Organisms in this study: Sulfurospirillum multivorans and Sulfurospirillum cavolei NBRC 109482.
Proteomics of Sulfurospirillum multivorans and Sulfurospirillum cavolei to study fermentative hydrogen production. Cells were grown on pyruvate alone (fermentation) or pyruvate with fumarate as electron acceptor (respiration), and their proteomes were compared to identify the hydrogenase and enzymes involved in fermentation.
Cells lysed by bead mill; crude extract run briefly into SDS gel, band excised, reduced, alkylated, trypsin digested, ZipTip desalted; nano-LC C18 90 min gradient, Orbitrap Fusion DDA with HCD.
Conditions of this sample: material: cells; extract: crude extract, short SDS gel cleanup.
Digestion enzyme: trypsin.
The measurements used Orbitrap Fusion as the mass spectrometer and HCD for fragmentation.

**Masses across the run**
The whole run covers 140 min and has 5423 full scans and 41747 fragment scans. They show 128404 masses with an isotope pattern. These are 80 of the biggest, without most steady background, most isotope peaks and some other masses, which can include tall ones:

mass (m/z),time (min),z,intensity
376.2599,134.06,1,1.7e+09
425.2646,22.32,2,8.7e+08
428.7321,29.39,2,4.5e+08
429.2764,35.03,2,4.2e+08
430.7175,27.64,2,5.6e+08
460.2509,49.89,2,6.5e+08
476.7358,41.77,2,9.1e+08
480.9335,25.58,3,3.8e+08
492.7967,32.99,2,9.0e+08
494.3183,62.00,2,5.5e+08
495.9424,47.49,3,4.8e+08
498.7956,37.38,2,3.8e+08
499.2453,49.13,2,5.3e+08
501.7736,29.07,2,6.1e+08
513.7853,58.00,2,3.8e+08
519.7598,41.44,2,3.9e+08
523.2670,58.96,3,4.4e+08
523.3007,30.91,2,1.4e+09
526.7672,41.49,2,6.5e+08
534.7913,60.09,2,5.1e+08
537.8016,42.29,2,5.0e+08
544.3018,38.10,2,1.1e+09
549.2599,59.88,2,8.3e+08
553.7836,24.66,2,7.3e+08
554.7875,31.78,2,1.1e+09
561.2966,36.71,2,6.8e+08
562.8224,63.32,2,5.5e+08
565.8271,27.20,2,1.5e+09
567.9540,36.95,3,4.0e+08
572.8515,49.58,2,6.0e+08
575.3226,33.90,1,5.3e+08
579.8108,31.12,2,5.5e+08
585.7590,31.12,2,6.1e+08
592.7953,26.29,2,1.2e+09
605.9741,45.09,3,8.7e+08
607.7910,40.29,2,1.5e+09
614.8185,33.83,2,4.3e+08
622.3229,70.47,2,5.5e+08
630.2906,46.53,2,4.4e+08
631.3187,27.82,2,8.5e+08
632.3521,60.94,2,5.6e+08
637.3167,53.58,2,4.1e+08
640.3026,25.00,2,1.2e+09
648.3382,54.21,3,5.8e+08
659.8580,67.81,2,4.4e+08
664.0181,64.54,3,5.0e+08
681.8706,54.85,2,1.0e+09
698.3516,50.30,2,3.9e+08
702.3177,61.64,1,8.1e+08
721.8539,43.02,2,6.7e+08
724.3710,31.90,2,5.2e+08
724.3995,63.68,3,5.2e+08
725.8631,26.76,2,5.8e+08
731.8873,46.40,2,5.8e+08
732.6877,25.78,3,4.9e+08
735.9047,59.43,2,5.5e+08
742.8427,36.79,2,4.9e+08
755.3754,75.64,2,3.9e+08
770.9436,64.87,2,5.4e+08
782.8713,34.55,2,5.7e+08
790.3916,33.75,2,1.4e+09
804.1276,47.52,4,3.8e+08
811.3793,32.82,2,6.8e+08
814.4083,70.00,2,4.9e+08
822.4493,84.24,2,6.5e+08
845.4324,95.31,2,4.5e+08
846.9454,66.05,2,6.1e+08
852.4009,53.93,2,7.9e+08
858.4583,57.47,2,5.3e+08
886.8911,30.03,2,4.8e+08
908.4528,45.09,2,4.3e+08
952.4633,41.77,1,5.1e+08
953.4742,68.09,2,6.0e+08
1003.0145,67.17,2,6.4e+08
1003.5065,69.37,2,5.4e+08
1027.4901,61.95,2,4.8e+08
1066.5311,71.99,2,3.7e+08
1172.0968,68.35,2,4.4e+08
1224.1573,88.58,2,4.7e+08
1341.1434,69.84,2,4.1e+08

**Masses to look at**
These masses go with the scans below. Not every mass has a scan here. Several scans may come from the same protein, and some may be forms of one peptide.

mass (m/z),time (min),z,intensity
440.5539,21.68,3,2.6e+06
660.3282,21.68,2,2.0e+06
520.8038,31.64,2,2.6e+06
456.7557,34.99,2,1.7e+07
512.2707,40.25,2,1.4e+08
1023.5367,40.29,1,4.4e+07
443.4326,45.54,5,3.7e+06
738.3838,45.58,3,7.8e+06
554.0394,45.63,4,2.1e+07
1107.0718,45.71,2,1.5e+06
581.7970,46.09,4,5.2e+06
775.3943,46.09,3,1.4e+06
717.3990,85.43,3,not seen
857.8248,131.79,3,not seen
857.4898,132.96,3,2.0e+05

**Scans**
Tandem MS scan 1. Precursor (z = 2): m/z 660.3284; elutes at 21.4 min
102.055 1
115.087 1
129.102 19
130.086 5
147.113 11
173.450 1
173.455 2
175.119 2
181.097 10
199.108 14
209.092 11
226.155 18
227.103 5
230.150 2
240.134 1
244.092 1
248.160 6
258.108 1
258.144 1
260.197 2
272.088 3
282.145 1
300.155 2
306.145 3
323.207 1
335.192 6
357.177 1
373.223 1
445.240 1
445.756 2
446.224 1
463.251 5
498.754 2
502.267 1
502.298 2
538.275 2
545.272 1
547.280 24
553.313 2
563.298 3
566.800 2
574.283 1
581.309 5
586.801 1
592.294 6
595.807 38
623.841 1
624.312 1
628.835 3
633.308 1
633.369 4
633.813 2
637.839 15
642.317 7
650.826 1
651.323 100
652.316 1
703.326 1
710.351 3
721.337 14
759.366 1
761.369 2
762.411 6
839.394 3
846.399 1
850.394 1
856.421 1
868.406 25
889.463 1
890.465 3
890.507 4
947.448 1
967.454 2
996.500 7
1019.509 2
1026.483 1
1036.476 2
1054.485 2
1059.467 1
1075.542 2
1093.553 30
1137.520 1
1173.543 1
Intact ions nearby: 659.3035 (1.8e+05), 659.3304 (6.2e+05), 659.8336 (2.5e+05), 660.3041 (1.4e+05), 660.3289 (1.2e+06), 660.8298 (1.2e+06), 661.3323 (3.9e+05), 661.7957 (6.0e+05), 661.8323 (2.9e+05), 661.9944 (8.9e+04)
Peptide: EPPKFEEQSTK, high, 99%
Source protein: ATP synthase subunit beta (atpD, A0AA86AK08)
Peak identities: {"651.323": "parent-H2O 2+", "595.807": "y10 2+", "1093.553": "y9", "868.406": "y7", "547.280": "y9 2+", "129.102": "y1-H2O", "226.155": "internal-PK", "721.337": "y6", "199.108": "a2", "147.113": "y1", "209.092": "b2-H2O", "996.500": "y8", "335.192": "y3", "592.294": "y5", "248.160": "y2", "581.309": "b5-H2O", "130.086": "y1-NH3", "227.103": "b2", "463.251": "y4", "710.351": "b6-H2O", "839.394": "b7-H2O", "306.145": "b3-H2O", "967.454": "b8-H2O", "498.754": "y8 2+", "1075.542": "y9-H2O", "230.150": "y2-H2O", "1054.485": "b9-H2O", "538.275": "y9-H2O 2+", "586.801": "y10-H2O 2+", "759.366": "internal-PKFEEQ", "574.283": "y5-H2O", "703.326": "y6-H2O", "323.207": "internal-PPK", "258.108": "internal-EQ", "373.223": "internal-PKF", "446.224": "y4-NH3", "445.240": "y4-H2O", "502.267": "internal-PKFE", "1173.543": "b10", "850.394": "y7-H2O", "102.055": "a1"}

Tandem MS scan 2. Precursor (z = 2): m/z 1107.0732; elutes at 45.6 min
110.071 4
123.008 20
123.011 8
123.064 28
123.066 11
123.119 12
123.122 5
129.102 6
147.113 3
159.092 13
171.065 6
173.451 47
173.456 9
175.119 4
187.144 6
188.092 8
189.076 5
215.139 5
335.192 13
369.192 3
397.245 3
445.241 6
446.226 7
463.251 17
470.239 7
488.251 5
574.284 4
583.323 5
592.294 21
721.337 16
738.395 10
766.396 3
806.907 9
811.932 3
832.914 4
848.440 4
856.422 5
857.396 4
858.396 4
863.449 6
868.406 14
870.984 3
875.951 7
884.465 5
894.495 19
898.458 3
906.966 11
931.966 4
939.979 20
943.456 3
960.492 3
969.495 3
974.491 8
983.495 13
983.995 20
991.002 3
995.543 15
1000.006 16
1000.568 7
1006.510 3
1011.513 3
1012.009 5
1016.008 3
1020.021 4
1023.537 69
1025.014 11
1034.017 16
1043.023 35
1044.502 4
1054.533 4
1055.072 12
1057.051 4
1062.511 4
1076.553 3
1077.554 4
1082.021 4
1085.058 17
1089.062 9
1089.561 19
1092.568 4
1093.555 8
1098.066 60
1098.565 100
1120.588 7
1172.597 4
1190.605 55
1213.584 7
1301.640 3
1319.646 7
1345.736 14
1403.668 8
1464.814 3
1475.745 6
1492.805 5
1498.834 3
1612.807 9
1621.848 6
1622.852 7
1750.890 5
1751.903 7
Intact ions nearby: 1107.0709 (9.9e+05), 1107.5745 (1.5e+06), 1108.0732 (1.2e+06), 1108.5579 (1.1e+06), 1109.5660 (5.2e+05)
Relative to scan 1, this peptide measures about 893.49 Da heavier. Shared peaks include that scan's y1, y3, y4, y5, y6, y7 and y9. Shifted by that mass: that scan's b2 to 1120.588 (b9 here).
Peptide: TLWSIHREPPKFEEQSTK, high, 99%
Source protein: ATP synthase subunit beta (atpD, A0AA86AK08)
Peak identities: {"1098.565": "parent-NH3 2+", "1023.537": "b8", "1098.066": "parent-H2O 2+", "1190.605": "y10", "592.294": "y5", "939.979": "b15 2+", "983.995": "b16 2+ isotope", "894.495": "b7", "463.251": "y4", "1034.017": "b17 2+", "721.337": "y6", "1000.006": "y16 2+", "995.543": "a8", "1345.736": "b11", "868.406": "y7", "983.495": "b16 2+", "335.192": "y3", "159.092": "Imm-W", "906.966": "y15 2+", "1025.014": "b17-H2O 2+", "738.395": "b6", "806.907": "y13 2+", "1612.807": "y13", "974.491": "b16-H2O 2+", "1093.555": "y9", "470.239": "b4-H2O", "875.951": "b14 2+", "446.226": "y4-NH3", "1622.852": "b13 isotope", "1319.646": "y11", "1751.903": "b14 isotope", "1120.588": "b9", "1475.745": "y12", "1621.848": "b13", "129.102": "y1-H2O", "187.144": "a2", "863.449": "y14 2+", "445.241": "y4-H2O", "1750.890": "b14", "583.323": "b5-H2O", "488.251": "b4", "215.139": "b2", "1492.805": "b12", "1172.597": "y10-H2O", "574.284": "y5-H2O", "110.071": "Imm-H", "147.113": "y1", "991.002": "y16-H2O 2+", "898.458": "y15-NH3 2+", "1464.814": "a12", "1301.640": "y11-H2O", "1006.510": "b8-NH3"}

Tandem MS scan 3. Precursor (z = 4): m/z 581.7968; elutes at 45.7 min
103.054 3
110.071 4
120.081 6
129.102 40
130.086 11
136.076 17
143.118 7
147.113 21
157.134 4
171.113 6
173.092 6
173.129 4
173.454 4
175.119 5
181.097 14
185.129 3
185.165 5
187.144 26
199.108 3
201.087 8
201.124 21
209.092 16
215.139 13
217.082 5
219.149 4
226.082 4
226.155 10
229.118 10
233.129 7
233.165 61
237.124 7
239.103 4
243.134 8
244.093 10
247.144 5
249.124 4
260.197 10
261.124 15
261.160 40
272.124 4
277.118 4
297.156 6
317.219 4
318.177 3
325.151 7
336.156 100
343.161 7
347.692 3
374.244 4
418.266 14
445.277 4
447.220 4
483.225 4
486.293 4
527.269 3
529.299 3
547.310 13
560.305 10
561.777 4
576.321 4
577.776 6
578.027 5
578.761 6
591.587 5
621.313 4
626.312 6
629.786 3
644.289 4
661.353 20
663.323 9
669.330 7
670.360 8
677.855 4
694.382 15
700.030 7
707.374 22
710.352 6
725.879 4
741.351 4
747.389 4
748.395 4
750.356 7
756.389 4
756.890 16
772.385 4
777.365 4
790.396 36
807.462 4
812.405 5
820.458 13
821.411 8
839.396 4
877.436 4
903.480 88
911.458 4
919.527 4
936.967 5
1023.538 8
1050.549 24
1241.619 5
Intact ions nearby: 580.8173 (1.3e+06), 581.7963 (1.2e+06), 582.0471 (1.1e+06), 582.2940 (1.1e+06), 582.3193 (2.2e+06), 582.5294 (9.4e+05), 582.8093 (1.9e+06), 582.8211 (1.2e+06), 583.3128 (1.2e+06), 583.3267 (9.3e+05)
Peptide: EPPKFEEQSTKSEIFETGIK, high, 99%
Source protein: ATP synthase subunit beta (atpD, A0AA86AK08)
Peak identities: {"129.102": "y1-H2O", "790.396": "y14-NH3 2+", "147.113": "y1", "201.124": "y4-NH3 2+", "661.353": "y12-H2O 2+", "209.092": "b2-H2O", "694.382": "y6", "418.266": "y4", "547.310": "y5", "130.086": "y1-NH3", "260.197": "y2", "1023.538": "y9", "670.360": "y12 2+", "750.356": "b13-H2O 2+", "700.030": "y18 3+", "578.761": "b10-NH3 2+", "710.352": "b6-H2O", "120.081": "Imm-F", "936.967": "y16 2+", "576.321": "y10 2+", "317.219": "y3", "725.879": "y13-NH3 2+", "807.462": "y7", "839.396": "b7-H2O", "529.299": "y5-H2O", "199.108": "a2", "347.692": "y6 2+"}

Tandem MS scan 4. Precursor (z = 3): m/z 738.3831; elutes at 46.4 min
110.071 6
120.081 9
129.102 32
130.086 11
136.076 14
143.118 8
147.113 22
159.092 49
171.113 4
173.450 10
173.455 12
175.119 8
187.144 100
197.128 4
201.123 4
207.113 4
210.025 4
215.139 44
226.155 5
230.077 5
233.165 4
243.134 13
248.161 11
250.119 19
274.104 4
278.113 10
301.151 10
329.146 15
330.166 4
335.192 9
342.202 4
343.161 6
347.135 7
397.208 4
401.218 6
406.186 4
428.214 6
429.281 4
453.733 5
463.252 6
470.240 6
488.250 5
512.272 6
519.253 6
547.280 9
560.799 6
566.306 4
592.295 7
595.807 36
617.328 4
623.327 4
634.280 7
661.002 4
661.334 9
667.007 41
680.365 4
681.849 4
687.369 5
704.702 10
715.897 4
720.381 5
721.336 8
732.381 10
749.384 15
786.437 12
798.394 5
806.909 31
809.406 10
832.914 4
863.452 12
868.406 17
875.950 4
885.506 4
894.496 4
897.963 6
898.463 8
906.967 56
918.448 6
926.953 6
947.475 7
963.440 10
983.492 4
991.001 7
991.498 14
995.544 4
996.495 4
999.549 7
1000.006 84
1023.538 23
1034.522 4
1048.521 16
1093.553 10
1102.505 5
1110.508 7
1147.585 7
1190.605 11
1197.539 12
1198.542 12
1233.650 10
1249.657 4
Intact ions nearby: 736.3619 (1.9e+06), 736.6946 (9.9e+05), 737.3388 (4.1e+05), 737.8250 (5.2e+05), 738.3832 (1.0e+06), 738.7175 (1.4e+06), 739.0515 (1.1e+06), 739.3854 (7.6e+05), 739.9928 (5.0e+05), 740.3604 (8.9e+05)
Same neutral mass as scan 2, at another charge. Recurring here: scan 2's y6, y7, y9, y10, y13 2+, y14 2+, y15 2+ and y16 2+.
Peptide: TLWSIHREPPKFEEQSTK, high, 99%
Source protein: ATP synthase subunit beta (atpD, A0AA86AK08)
Peak identities: {"187.144": "a2", "1000.006": "y16 2+", "906.967": "y15 2+", "215.139": "b2", "667.007": "y16 3+", "595.807": "y10 2+", "129.102": "y1-H2O", "806.909": "y13 2+", "1023.538": "b8", "147.113": "y1", "868.406": "y7", "991.498": "y16-NH3 2+", "863.452": "y14 2+", "248.161": "y2", "130.086": "y1-NH3", "1190.605": "y10", "704.702": "y17 3+", "732.381": "parent-H2O 3+", "1093.553": "y9", "335.192": "y3", "547.280": "y9 2+", "120.081": "Imm-F", "721.336": "y6", "898.463": "y15-H2O 2+ isotope", "991.001": "y16-H2O 2+", "592.295": "y5", "560.799": "b9 2+", "512.272": "b8 2+", "470.240": "b4-H2O", "463.252": "y4", "897.963": "y15-H2O 2+", "401.218": "b3", "110.071": "Imm-H", "226.155": "internal-PK", "720.381": "b6-H2O", "488.250": "b4", "798.394": "y13-NH3 2+", "983.492": "b16 2+", "201.123": "internal-SI", "894.496": "b7", "996.495": "y8", "995.544": "a8", "197.128": "b2-H2O", "875.950": "b14 2+"}

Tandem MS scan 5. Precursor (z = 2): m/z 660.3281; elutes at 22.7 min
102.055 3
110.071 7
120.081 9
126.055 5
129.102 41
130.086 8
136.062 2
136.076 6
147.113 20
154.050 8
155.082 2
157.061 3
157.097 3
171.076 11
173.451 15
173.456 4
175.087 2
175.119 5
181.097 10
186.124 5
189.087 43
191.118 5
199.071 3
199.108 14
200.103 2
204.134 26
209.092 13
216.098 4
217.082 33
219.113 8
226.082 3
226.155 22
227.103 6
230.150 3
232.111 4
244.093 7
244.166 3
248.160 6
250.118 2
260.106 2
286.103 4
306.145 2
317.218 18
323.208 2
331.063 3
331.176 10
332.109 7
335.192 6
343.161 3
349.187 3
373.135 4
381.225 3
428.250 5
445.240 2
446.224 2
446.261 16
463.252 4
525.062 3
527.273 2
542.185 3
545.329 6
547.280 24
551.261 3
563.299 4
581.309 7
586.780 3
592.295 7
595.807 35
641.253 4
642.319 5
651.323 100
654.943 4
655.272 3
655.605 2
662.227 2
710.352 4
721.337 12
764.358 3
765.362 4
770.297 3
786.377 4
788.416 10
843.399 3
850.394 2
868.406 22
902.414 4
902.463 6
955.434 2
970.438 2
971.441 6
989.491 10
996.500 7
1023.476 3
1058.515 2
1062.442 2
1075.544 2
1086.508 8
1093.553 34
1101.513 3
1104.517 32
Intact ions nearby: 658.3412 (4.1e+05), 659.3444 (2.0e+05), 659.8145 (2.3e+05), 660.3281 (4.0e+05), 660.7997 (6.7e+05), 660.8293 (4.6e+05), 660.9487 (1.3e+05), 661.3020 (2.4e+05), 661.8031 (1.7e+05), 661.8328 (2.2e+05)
The same precursor as scan 1. Shared peaks include scan 1's y4, y5, y6, y7, y8, y9, y9 2+ and y10 2+.
Peptide: EPPKFEEQSTK, high, 99%
Source protein: ATP synthase subunit beta (atpD, A0AA86AK08)
Peak identities: {"651.323": "parent-H2O 2+", "189.087": "internal-ST", "129.102": "y1-H2O", "595.807": "y10 2+", "1093.553": "y9", "547.280": "y9 2+", "226.155": "internal-PK", "868.406": "y7", "147.113": "y1", "199.108": "a2", "209.092": "b2-H2O", "721.337": "y6", "171.076": "internal-ST-H2O", "120.081": "Imm-F", "130.086": "y1-NH3", "592.295": "y5", "996.500": "y8", "581.309": "b5-H2O", "248.160": "y2", "335.192": "y3", "227.103": "b2", "463.252": "y4", "216.098": "internal-QS", "710.352": "b6-H2O", "102.055": "a1", "230.150": "y2-H2O", "446.224": "y4-NH3", "306.145": "b3-H2O", "445.240": "y4-H2O", "1075.544": "y9-H2O", "323.208": "internal-PPK", "850.394": "y7-H2O"}

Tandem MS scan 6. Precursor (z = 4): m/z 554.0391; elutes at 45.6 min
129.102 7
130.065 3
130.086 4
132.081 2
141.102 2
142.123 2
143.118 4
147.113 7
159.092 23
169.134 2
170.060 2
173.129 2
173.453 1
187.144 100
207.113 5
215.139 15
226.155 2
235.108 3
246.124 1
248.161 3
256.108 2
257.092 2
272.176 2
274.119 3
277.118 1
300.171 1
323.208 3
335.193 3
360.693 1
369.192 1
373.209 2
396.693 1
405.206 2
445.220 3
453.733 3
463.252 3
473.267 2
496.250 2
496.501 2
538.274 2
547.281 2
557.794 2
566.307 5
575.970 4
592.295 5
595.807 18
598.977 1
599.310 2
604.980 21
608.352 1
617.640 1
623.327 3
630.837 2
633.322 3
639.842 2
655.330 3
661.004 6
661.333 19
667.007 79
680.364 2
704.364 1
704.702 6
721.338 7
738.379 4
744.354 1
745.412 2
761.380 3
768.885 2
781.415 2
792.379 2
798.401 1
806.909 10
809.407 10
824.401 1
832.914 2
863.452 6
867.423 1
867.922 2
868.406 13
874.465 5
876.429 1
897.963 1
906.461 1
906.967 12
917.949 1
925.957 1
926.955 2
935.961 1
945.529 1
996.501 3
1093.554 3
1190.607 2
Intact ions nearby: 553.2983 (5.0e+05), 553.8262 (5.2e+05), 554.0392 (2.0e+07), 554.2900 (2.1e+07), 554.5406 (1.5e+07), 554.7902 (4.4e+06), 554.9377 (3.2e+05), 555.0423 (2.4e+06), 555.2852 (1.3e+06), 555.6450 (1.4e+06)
Same neutral mass as scan 4, at another charge. Recurring here: scan 4's y9 2+, y10, y10 2+, y13 2+, y14 2+, y15 2+, y16 3+ and y17 3+.
Peptide: TLWSIHREPPKFEEQSTK, high, 99%
Source protein: ATP synthase subunit beta (atpD, A0AA86AK08)
Peak identities: {"187.144": "a2", "667.007": "y16 3+", "604.980": "y15 3+", "595.807": "y10 2+", "215.139": "b2", "868.406": "y7", "906.967": "y15 2+", "806.909": "y13 2+", "147.113": "y1", "129.102": "y1-H2O", "721.338": "y6", "863.452": "y14 2+", "704.702": "y17 3+", "592.295": "y5", "575.970": "y14 3+", "738.379": "parent 3+", "130.086": "y1-NH3", "1093.554": "y9", "248.161": "y2", "274.119": "internal-WS", "335.193": "y3", "463.252": "y4", "323.208": "internal-PPK", "996.501": "y8", "538.274": "y13 3+", "547.281": "y9 2+", "226.155": "internal-PK", "256.108": "internal-WS-H2O", "1190.607": "y10", "272.176": "internal-LW-CO", "897.963": "y15-H2O 2+", "360.693": "b6-H2O 2+", "277.118": "internal-FE", "246.124": "internal-WS-CO", "300.171": "internal-LW", "798.401": "y13-NH3 2+"}

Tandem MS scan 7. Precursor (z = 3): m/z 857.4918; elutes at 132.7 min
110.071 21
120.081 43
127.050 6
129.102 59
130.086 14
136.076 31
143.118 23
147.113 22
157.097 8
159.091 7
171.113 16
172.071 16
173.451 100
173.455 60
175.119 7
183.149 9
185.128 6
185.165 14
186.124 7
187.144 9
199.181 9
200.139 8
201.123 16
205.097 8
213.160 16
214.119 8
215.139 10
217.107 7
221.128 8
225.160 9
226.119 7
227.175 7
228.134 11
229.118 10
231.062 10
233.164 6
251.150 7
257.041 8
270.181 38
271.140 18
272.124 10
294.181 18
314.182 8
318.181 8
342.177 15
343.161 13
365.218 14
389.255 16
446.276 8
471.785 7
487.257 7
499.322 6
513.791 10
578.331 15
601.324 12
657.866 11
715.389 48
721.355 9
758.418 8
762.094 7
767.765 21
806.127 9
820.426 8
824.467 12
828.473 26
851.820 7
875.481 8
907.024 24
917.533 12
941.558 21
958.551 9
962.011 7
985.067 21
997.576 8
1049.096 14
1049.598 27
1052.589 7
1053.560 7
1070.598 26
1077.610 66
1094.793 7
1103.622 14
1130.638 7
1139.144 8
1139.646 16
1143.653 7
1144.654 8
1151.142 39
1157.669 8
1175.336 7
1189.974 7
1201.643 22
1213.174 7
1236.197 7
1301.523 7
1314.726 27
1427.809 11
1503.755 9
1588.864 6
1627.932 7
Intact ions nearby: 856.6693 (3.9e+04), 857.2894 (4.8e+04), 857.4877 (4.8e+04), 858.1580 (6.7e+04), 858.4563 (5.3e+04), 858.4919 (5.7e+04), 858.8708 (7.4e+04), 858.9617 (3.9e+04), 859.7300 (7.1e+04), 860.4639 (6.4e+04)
Peptide: VGLFGGAGVGKTVIIMELIHNVAFK, high, 99%
Source protein: ATP synthase subunit beta (atpD, A0AA86AK08)
Peak identities: {"1077.610": "y21 2+", "129.102": "a2", "715.389": "y6", "120.081": "Imm-F", "1151.142": "y22 2+", "270.181": "b3", "1049.598": "y20 2+ isotope", "1314.726": "y11", "1070.598": "y9", "828.473": "y7", "907.024": "y16 2+", "143.118": "internal-GL-CO", "1201.643": "y10", "147.113": "y1", "767.765": "y22 3+", "985.067": "y18 2+", "941.558": "y8", "110.071": "Imm-H", "294.181": "y2", "171.113": "internal-GL", "201.123": "internal-TV", "1139.646": "b23 2+ isotope", "213.160": "internal-VI", "578.331": "y5", "130.086": "y1-NH3", "1103.622": "b22 2+", "185.165": "internal-VI-CO", "365.218": "y3", "1049.096": "y20 2+", "824.467": "y24 3+", "601.324": "y10 2+", "228.134": "internal-AGV", "1427.809": "y12", "657.866": "y11 2+", "513.791": "b12-H2O 2+", "199.181": "internal-II-CO", "157.097": "b2", "214.119": "internal-NV", "758.418": "b9", "318.181": "internal-GLF", "1144.654": "b13 isotope", "1139.144": "b23 2+", "205.097": "internal-FG", "446.276": "y4-H2O", "1052.589": "y9-H2O", "1236.197": "y24 2+", "1627.932": "y14", "487.257": "internal-IIME", "1143.653": "b13", "251.150": "internal-IH", "1130.638": "b23-NH3 2+", "851.820": "parent-NH3 3+", "186.124": "internal-GK", "227.175": "internal-II"}

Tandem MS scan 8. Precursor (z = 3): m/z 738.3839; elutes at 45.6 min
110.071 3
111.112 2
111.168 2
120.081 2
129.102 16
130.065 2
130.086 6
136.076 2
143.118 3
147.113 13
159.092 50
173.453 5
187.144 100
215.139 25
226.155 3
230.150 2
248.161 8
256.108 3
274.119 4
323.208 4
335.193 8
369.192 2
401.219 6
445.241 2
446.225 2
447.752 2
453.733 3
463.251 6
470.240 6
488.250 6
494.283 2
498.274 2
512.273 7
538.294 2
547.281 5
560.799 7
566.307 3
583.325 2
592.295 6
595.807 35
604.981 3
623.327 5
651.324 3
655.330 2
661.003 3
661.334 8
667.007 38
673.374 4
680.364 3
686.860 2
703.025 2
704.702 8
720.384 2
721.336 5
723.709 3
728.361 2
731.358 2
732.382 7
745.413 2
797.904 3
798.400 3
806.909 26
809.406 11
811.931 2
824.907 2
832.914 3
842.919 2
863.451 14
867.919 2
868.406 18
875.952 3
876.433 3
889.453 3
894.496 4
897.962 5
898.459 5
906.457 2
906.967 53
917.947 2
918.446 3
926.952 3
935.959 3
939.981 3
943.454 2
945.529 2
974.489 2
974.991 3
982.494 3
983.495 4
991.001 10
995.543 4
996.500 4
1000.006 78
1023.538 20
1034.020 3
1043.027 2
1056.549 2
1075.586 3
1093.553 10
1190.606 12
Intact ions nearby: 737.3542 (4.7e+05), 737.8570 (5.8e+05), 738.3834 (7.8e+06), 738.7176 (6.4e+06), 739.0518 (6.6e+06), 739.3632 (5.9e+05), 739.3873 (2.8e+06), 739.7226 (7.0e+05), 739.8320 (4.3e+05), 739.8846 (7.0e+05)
The same neutral mass as scan 2, in a different charge state and at about the same time. Shared peaks include scan 2's y6, y7, y9, y10, y13 2+, y14 2+, y15 2+ and y16 2+.
Peptide: TLWSIHREPPKFEEQSTK, high, 99%
Source protein: ATP synthase subunit beta (atpD, A0AA86AK08)
Peak identities: {"187.144": "a2", "1000.006": "y16 2+", "906.967": "y15 2+", "667.007": "y16 3+", "595.807": "y10 2+", "806.909": "y13 2+", "215.139": "b2", "1023.538": "b8", "868.406": "y7", "129.102": "y1-H2O", "863.451": "y14 2+", "147.113": "y1", "1190.606": "y10", "991.001": "y16-H2O 2+", "1093.553": "y9", "248.161": "y2", "704.702": "y17 3+", "335.193": "y3", "732.382": "parent-H2O 3+", "560.799": "b9 2+", "512.273": "b8 2+", "130.086": "y1-NH3", "470.240": "b4-H2O", "592.295": "y5", "463.251": "y4", "488.250": "b4", "401.219": "b3", "898.459": "y15-NH3 2+", "721.336": "y6", "547.281": "y9 2+", "897.962": "y15-H2O 2+", "995.543": "a8", "323.208": "internal-PPK", "673.374": "b11 2+", "894.496": "b7", "996.500": "y8", "274.119": "internal-WS", "983.495": "b16 2+", "110.071": "Imm-H", "226.155": "internal-PK", "604.981": "y15 3+", "1034.020": "b17 2+", "798.400": "y13-NH3 2+", "974.991": "b16-NH3 2+", "797.904": "y13-H2O 2+", "875.952": "b14 2+", "939.981": "b15 2+", "651.324": "y11-H2O 2+", "256.108": "internal-WS-H2O", "720.384": "b6-H2O", "1056.549": "y17 2+", "446.225": "y4-NH3", "120.081": "Imm-F", "974.489": "b16-H2O 2+", "445.241": "y4-H2O", "447.752": "b7 2+", "583.325": "b5-H2O", "230.150": "y2-H2O", "728.361": "internal-PPKFEE", "494.283": "internal-SIHR"}

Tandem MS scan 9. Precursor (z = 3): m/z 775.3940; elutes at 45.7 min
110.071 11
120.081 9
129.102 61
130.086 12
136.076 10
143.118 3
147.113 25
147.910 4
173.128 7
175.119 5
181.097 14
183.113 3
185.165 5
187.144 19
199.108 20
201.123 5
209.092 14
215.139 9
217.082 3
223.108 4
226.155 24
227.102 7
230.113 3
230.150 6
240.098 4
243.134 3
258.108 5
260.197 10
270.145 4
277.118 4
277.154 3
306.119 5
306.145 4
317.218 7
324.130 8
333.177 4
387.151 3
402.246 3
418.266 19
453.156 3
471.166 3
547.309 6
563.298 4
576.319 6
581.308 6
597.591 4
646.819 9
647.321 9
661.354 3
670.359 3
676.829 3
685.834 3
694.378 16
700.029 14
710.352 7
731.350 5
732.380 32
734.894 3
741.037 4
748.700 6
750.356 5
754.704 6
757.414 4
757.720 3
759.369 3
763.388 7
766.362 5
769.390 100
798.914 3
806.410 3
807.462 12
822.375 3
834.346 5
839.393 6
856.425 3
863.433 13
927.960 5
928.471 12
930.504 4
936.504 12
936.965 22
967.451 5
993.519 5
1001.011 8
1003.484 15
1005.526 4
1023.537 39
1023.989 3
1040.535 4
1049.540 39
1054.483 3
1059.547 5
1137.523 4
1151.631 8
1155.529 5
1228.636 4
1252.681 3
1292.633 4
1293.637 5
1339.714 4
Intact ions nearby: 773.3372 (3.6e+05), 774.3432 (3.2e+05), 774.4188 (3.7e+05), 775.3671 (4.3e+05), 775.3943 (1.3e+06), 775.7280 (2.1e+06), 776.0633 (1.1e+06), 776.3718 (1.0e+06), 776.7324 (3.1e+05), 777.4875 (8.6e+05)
Same neutral mass as scan 3, at another charge and at about the same time. Recurring here: scan 3's y5, y6, y7, y9, y10 2+, y12 2+, y16 2+ and y18 3+.
Peptide: EPPKFEEQSTKSEIFETGIK, high, 99%
Source protein: ATP synthase subunit beta (atpD, A0AA86AK08)
Peak identities: {"769.390": "parent-H2O 3+", "129.102": "y1-H2O", "1023.537": "y9", "1049.540": "y18 2+", "732.380": "y19 3+", "147.113": "y1", "226.155": "internal-PK", "936.965": "y16 2+", "199.108": "a2", "418.266": "y4", "694.378": "y6", "700.029": "y18 3+", "209.092": "b2-H2O", "863.433": "y15 2+", "130.086": "y1-NH3", "936.504": "y8", "807.462": "y7", "260.197": "y2", "215.139": "internal-EI-CO", "120.081": "Imm-F", "1001.011": "y17 2+", "1151.631": "y10", "317.218": "y3", "710.352": "b6-H2O", "227.102": "b2", "581.308": "b5-H2O", "547.309": "y5", "839.393": "b7-H2O", "576.319": "y10 2+", "230.150": "internal-TK", "258.108": "internal-EQ", "750.356": "b13-H2O 2+", "927.960": "y16-H2O 2+", "1155.529": "b10-H2O", "967.451": "b8-H2O", "201.123": "y4-NH3 2+", "1040.535": "y18-H2O 2+", "240.098": "internal-EQ-H2O", "306.145": "b3-H2O", "1339.714": "y12", "277.118": "internal-FE", "1005.526": "y9-H2O", "1023.989": "b18-H2O 2+", "670.359": "y12 2+", "230.113": "internal-EQ-CO", "661.354": "y12-H2O 2+", "798.914": "y14 2+", "387.151": "internal-EEQ", "243.134": "internal-EI", "1054.483": "b9-H2O", "759.369": "internal-PKFEEQ", "217.082": "internal-SE", "1252.681": "y11", "685.834": "b12-H2O 2+"}

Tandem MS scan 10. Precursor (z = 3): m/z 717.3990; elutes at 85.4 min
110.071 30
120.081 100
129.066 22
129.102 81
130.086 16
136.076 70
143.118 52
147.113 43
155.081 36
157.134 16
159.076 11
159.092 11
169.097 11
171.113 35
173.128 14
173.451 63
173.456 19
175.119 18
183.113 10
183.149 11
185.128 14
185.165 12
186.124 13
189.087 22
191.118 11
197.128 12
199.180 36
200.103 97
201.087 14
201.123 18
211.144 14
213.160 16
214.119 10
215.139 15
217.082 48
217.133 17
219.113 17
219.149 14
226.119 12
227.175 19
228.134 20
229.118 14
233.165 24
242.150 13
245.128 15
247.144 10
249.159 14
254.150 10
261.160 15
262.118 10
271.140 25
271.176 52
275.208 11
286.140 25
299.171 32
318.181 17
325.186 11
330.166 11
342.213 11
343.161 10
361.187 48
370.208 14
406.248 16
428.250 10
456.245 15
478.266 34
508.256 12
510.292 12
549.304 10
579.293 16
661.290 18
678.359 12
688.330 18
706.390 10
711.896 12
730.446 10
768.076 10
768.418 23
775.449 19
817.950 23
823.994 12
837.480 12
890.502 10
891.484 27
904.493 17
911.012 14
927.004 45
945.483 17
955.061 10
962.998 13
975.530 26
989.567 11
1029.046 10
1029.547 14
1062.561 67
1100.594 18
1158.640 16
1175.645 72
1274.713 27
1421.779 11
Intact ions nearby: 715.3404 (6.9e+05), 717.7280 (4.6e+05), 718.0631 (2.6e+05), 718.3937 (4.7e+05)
Peptide: SEIFETGIK[Carbamidomethyl]VVDLLAPYAK, medium, 65% / SEIFE[Carbamidomethyl]TGIKVVDLLAPYAK, very low, 5% / none of these, very low, 30%
Too few site-determining ions to place the modification firmly.
Source protein: ATP synthase subunit beta (atpD, A0AA86AK08), if the peptide is right
Peak identities, taking the likeliest candidate: {"120.081": "Imm-F", "129.102": "y1-H2O", "136.076": "Imm-Y", "217.082": "b2", "147.113": "y1", "478.266": "y4", "189.087": "a2", "201.123": "y2-NH3", "130.086": "y1-NH3", "911.012": "y16 2+", "837.480": "y15 2+", "330.166": "b3", "989.567": "y9", "890.502": "y8", "549.304": "y5"}

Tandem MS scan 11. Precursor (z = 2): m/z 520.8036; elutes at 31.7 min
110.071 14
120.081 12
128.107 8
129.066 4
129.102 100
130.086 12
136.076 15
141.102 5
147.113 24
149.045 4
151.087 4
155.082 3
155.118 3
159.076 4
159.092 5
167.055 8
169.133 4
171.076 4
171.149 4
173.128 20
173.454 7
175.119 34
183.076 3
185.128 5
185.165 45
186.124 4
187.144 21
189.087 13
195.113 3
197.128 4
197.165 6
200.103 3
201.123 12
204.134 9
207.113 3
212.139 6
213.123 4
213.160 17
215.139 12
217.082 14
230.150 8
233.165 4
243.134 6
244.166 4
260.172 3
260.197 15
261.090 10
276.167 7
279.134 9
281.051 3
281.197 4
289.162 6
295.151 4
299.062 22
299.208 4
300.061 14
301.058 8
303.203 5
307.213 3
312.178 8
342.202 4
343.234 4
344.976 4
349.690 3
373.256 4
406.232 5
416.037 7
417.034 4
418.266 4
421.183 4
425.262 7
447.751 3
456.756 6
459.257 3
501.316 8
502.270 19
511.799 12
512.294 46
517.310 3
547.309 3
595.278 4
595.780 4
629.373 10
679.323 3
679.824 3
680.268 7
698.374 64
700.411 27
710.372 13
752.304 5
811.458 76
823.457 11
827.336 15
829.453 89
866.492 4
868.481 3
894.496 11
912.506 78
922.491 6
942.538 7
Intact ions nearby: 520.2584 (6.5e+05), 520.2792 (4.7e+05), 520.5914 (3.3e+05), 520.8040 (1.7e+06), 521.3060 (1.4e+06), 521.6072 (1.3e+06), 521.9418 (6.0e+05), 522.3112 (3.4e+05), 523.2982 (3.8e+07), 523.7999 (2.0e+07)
Peptide: KTLWSIHR, high, 99%
Source protein: ATP synthase subunit beta (atpD, A0AA86AK08)
Peak identities: {"912.506": "y7", "811.458": "y6", "698.374": "y5", "512.294": "y4", "175.119": "y1", "110.071": "Imm-H", "511.799": "parent-H2O 2+", "894.496": "y7-H2O", "230.150": "b2", "312.178": "y2", "425.262": "y3", "456.756": "y7 2+", "212.139": "b2-H2O", "159.092": "Imm-W", "406.232": "y6 2+", "213.123": "b2-NH3", "343.234": "b3", "295.151": "y2-NH3", "866.492": "b7", "349.690": "y5 2+", "447.751": "y7-H2O 2+"}

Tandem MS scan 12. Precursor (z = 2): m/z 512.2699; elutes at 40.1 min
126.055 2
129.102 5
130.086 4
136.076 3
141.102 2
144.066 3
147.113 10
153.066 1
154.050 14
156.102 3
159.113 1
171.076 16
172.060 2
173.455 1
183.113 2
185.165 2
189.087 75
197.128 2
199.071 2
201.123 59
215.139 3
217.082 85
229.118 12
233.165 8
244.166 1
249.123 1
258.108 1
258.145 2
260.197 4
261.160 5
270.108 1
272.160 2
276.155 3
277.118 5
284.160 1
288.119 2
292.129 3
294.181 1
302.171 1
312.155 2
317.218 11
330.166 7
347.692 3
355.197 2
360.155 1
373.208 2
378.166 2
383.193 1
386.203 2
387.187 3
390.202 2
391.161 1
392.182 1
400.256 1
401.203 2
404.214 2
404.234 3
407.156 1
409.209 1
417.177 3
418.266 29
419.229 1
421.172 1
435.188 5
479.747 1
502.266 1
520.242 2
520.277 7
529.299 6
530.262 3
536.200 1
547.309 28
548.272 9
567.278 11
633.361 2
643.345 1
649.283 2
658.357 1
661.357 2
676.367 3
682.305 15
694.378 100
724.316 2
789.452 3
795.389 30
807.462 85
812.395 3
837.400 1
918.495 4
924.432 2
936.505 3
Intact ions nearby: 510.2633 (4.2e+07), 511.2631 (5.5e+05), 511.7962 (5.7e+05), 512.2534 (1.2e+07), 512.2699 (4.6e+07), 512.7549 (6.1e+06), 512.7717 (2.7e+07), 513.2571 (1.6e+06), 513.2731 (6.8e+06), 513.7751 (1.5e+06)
Compared with scan 3, the neutral mass is about 1300.63 Da lighter. Recurring here: that scan's y1, y2, y3, y4, y5, y6, y6 2+ and y7.
Peptide: SEIFETGIK, high, 99%
Source protein: ATP synthase subunit beta (atpD, A0AA86AK08)
Peak identities: {"694.378": "y6", "217.082": "b2", "807.462": "y7", "189.087": "a2", "201.123": "y4-NH3 2+", "418.266": "y4", "547.309": "y5", "317.218": "y3", "147.113": "y1", "233.165": "internal-IF-CO", "330.166": "b3", "529.299": "y5-H2O", "435.188": "internal-FETG", "277.118": "internal-FE", "129.102": "y1-H2O", "261.160": "internal-IF", "130.086": "y1-NH3", "918.495": "y8-H2O", "260.197": "y2", "676.367": "y6-H2O", "404.234": "y7 2+", "789.452": "y7-H2O", "936.505": "y8", "347.692": "y6 2+", "390.202": "internal-EIF", "288.119": "internal-ETG", "401.203": "internal-ETGI", "378.166": "internal-FET", "199.071": "b2-H2O", "272.160": "internal-TGI", "312.155": "b3-H2O", "400.256": "y4-H2O", "249.123": "internal-FE-CO", "302.171": "a3", "360.155": "internal-FET-H2O", "270.108": "internal-ETG-H2O"}
Apparently also in the isolation window: VSIDEADFK, 2+, precursor 512.25. Ions: y2 294.181, y3 409.209, y6 724.316, y7 837.400, y8 924.432

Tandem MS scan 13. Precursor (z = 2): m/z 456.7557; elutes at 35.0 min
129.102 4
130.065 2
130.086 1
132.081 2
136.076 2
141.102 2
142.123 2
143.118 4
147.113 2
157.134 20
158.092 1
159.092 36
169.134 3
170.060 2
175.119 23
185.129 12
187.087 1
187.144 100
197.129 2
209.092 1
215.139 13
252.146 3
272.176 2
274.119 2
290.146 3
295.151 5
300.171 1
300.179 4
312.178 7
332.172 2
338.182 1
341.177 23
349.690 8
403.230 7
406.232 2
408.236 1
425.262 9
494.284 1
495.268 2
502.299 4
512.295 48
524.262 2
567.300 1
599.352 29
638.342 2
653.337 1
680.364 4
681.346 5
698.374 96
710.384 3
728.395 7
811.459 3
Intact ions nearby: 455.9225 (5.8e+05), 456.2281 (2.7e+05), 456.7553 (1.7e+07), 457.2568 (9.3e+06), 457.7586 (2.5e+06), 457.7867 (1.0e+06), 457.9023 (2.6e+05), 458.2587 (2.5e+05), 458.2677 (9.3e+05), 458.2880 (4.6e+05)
Compared with scan 11, this peptide measures about 128.10 Da lighter. The peaks in common include that scan's y1, y2, y3, y4, y5, y5 2+, y6 and y6 2+. Moved by the same mass: that scan's b3 to 215.139 (b2 here).
Peptide: TLWSIHR, high, 99%
Source protein: ATP synthase subunit beta (atpD, A0AA86AK08)
Peak identities: {"187.144": "a2", "698.374": "y5", "512.295": "y4", "159.092": "Imm-W", "175.119": "y1", "341.177": "y5-NH3 2+", "215.139": "b2", "425.262": "y3", "349.690": "y5 2+", "312.178": "y2", "681.346": "y5-NH3", "295.151": "y2-NH3", "680.364": "y5-H2O", "811.459": "y6", "495.268": "y4-NH3", "197.129": "b2-H2O", "274.119": "internal-WS", "524.262": "internal-WSIH", "272.176": "internal-LW-CO", "406.232": "y6 2+", "158.092": "y1-NH3", "338.182": "internal-SIH", "494.284": "y4-H2O", "408.236": "y3-NH3", "300.171": "internal-LW"}
Apparently also in the isolation window: ALEPVLDR, 2+, precursor 456.76. Ions: b2 185.129, y2 290.146, y3 403.230, y4 502.299, y5 599.352, y6 728.395

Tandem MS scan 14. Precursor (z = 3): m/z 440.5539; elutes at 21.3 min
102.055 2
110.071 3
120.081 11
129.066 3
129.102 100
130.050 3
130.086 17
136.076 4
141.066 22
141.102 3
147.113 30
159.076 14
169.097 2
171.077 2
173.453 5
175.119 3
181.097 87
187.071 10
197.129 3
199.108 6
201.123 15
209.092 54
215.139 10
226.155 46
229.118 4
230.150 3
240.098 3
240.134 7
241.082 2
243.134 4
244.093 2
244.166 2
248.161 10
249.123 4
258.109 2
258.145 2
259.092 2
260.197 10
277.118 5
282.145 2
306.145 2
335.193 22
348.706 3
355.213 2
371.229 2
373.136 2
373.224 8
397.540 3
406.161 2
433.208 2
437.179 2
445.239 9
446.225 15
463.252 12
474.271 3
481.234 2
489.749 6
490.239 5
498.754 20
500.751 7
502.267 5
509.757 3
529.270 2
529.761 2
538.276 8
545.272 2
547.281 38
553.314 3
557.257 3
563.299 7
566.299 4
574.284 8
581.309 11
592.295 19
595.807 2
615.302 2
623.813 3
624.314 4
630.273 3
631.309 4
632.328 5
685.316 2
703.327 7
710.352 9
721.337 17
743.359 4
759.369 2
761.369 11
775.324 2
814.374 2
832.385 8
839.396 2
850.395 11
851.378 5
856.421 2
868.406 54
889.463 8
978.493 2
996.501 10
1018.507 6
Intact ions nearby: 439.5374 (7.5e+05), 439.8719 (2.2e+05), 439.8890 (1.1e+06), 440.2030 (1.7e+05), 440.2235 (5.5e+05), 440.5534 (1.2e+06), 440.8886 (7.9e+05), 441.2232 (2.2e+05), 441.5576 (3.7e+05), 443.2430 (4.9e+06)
The same neutral mass as scan 5, at another charge. Shared peaks include that scan's y3, y4, y5, y6, y7, y8, y9 2+ and y10 2+.
Peptide: EPPKFEEQSTK, high, 99%
Source protein: ATP synthase subunit beta (atpD, A0AA86AK08)
Peak identities: {"129.102": "y1-H2O", "868.406": "y7", "209.092": "b2-H2O", "226.155": "internal-PK", "547.281": "y9 2+", "147.113": "y1", "335.193": "y3", "498.754": "y8 2+", "592.295": "y5", "130.086": "y1-NH3", "721.337": "y6", "446.225": "y4-NH3", "463.252": "y4", "581.309": "b5-H2O", "120.081": "Imm-F", "850.395": "y7-H2O", "248.161": "y2", "996.501": "y8", "710.352": "b6-H2O", "445.239": "y4-H2O", "574.284": "y5-H2O", "538.276": "y9-H2O 2+", "373.224": "internal-PKF", "703.327": "y6-H2O", "489.749": "y8-H2O 2+", "199.108": "a2", "490.239": "y8-NH3 2+", "851.378": "y7-NH3", "277.118": "internal-FE", "502.267": "internal-PKFE", "631.309": "internal-PKFEE", "249.123": "internal-FE-CO", "240.098": "internal-EQ-H2O", "397.540": "y10 3+", "230.150": "y2-H2O", "759.369": "internal-PKFEEQ", "406.161": "internal-FEE", "241.082": "internal-EE-H2O", "258.109": "internal-EQ", "978.493": "y8-H2O", "306.145": "b3-H2O", "259.092": "internal-EE", "839.396": "b7-H2O", "595.807": "y10 2+", "102.055": "a1"}

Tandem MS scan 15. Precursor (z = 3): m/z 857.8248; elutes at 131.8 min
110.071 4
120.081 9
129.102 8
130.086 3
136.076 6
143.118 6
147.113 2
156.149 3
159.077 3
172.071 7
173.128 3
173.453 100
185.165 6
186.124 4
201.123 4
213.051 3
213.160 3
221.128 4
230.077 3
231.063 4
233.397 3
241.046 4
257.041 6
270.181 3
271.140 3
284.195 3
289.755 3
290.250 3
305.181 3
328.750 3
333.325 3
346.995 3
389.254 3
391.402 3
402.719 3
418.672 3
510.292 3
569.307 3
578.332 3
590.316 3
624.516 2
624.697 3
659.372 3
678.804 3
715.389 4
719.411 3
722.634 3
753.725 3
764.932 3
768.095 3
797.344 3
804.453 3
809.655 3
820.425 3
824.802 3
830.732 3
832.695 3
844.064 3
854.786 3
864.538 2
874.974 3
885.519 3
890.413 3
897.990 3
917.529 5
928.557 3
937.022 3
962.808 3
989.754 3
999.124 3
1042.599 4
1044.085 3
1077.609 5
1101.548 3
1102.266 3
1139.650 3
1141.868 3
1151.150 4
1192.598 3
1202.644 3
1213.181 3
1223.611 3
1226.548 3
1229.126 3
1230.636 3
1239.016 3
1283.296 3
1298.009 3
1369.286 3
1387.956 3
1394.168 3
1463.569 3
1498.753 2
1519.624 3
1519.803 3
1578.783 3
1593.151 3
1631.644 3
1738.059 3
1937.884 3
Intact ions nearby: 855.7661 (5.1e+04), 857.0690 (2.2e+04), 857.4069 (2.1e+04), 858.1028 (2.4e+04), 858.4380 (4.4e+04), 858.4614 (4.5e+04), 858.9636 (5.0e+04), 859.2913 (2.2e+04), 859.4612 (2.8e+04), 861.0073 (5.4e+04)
Peptide: VGLFGGAGVGKTVIIMELIHNVAFK at M+1, low, 60% / none of these, low, 40%
Source protein: ATP synthase subunit beta (atpD, A0AA86AK08), if the peptide is right
Peak identities: {"120.081": "Imm-F", "129.102": "a2", "1077.609": "y21 2+", "110.071": "Imm-H", "1151.150": "y22 2+", "715.389": "y6", "270.181": "b3", "578.332": "y5", "130.086": "y1-NH3", "147.113": "y1"}

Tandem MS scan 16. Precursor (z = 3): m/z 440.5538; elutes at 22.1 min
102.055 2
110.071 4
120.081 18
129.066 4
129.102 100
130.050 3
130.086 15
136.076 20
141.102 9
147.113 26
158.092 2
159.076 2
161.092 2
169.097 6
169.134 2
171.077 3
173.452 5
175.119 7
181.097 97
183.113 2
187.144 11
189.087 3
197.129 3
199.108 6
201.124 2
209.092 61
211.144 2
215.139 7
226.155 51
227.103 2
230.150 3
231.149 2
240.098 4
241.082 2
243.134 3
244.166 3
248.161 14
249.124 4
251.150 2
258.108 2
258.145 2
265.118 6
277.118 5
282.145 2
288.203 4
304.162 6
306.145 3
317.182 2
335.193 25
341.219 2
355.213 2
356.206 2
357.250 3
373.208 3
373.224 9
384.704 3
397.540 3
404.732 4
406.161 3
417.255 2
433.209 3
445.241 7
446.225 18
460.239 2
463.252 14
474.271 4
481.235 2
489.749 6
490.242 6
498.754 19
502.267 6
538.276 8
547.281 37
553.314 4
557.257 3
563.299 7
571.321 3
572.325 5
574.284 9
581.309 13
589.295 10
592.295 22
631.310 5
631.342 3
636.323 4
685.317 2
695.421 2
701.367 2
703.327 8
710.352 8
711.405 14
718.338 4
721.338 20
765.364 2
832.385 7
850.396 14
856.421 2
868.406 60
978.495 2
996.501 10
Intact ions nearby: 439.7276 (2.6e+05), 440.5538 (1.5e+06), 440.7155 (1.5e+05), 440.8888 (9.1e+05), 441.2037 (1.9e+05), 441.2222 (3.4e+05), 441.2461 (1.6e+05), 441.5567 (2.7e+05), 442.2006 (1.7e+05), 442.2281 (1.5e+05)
The same precursor as scan 14. The peaks in common include that scan's y4, y5, y6, y7, y8, y8 2+, y9 2+ and y10 3+.
Peptide: EPPKFEEQSTK, high, 99%
Source protein: ATP synthase subunit beta (atpD, A0AA86AK08)
Peak identities: {"129.102": "y1-H2O", "209.092": "b2-H2O", "868.406": "y7", "226.155": "internal-PK", "547.281": "y9 2+", "147.113": "y1", "335.193": "y3", "592.295": "y5", "721.338": "y6", "498.754": "y8 2+", "120.081": "Imm-F", "446.225": "y4-NH3", "130.086": "y1-NH3", "248.161": "y2", "850.396": "y7-H2O", "463.252": "y4", "581.309": "b5-H2O", "996.501": "y8", "574.284": "y5-H2O", "373.224": "internal-PKF", "538.276": "y9-H2O 2+", "703.327": "y6-H2O", "710.352": "b6-H2O", "445.241": "y4-H2O", "502.267": "internal-PKFE", "490.242": "y8-NH3 2+", "489.749": "y8-H2O 2+", "199.108": "a2", "277.118": "internal-FE", "631.310": "internal-PKFEE", "249.124": "internal-FE-CO", "240.098": "internal-EQ-H2O", "230.150": "y2-H2O", "189.087": "internal-ST", "406.161": "internal-FEE", "397.540": "y10 3+", "171.077": "internal-ST-H2O", "306.145": "b3-H2O", "102.055": "a1", "978.495": "y8-H2O", "258.108": "internal-EQ", "227.103": "b2", "161.092": "internal-ST-CO", "317.182": "y3-H2O"}

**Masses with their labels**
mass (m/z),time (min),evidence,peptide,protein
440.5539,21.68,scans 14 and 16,EPPKFEEQSTK,atpD
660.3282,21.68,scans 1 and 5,EPPKFEEQSTK,atpD
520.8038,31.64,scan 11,KTLWSIHR,atpD
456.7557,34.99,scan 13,TLWSIHR,atpD
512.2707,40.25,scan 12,SEIFETGIK,atpD
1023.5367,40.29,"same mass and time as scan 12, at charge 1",SEIFETGIK,atpD
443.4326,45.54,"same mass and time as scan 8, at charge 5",TLWSIHREPPKFEEQSTK,atpD
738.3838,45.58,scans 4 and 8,TLWSIHREPPKFEEQSTK,atpD
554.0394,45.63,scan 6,TLWSIHREPPKFEEQSTK,atpD
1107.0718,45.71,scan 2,TLWSIHREPPKFEEQSTK,atpD
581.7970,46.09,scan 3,EPPKFEEQSTKSEIFETGIK,atpD
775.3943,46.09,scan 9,EPPKFEEQSTKSEIFETGIK,atpD
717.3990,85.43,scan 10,SEIFETGIK[Carbamidomethyl]VVDLLAPYAK (uncertain),"atpD, if the peptide is right"
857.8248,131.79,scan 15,VGLFGGAGVGKTVIIMELIHNVAFK at M+1 (uncertain),"atpD, if the peptide is right"
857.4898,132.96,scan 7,VGLFGGAGVGKTVIIMELIHNVAFK,atpD

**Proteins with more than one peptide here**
- Scans 1, 2, 3, 4, 5, 6, 7, 8, 9, 11, 12, 13, 14 and 16: 7 peptides of ATP synthase subunit beta (atpD, A0AA86AK08). These scans cover residues 107-134 and 148-172 of its 465 residues. Scans 10 and 15 may belong here too.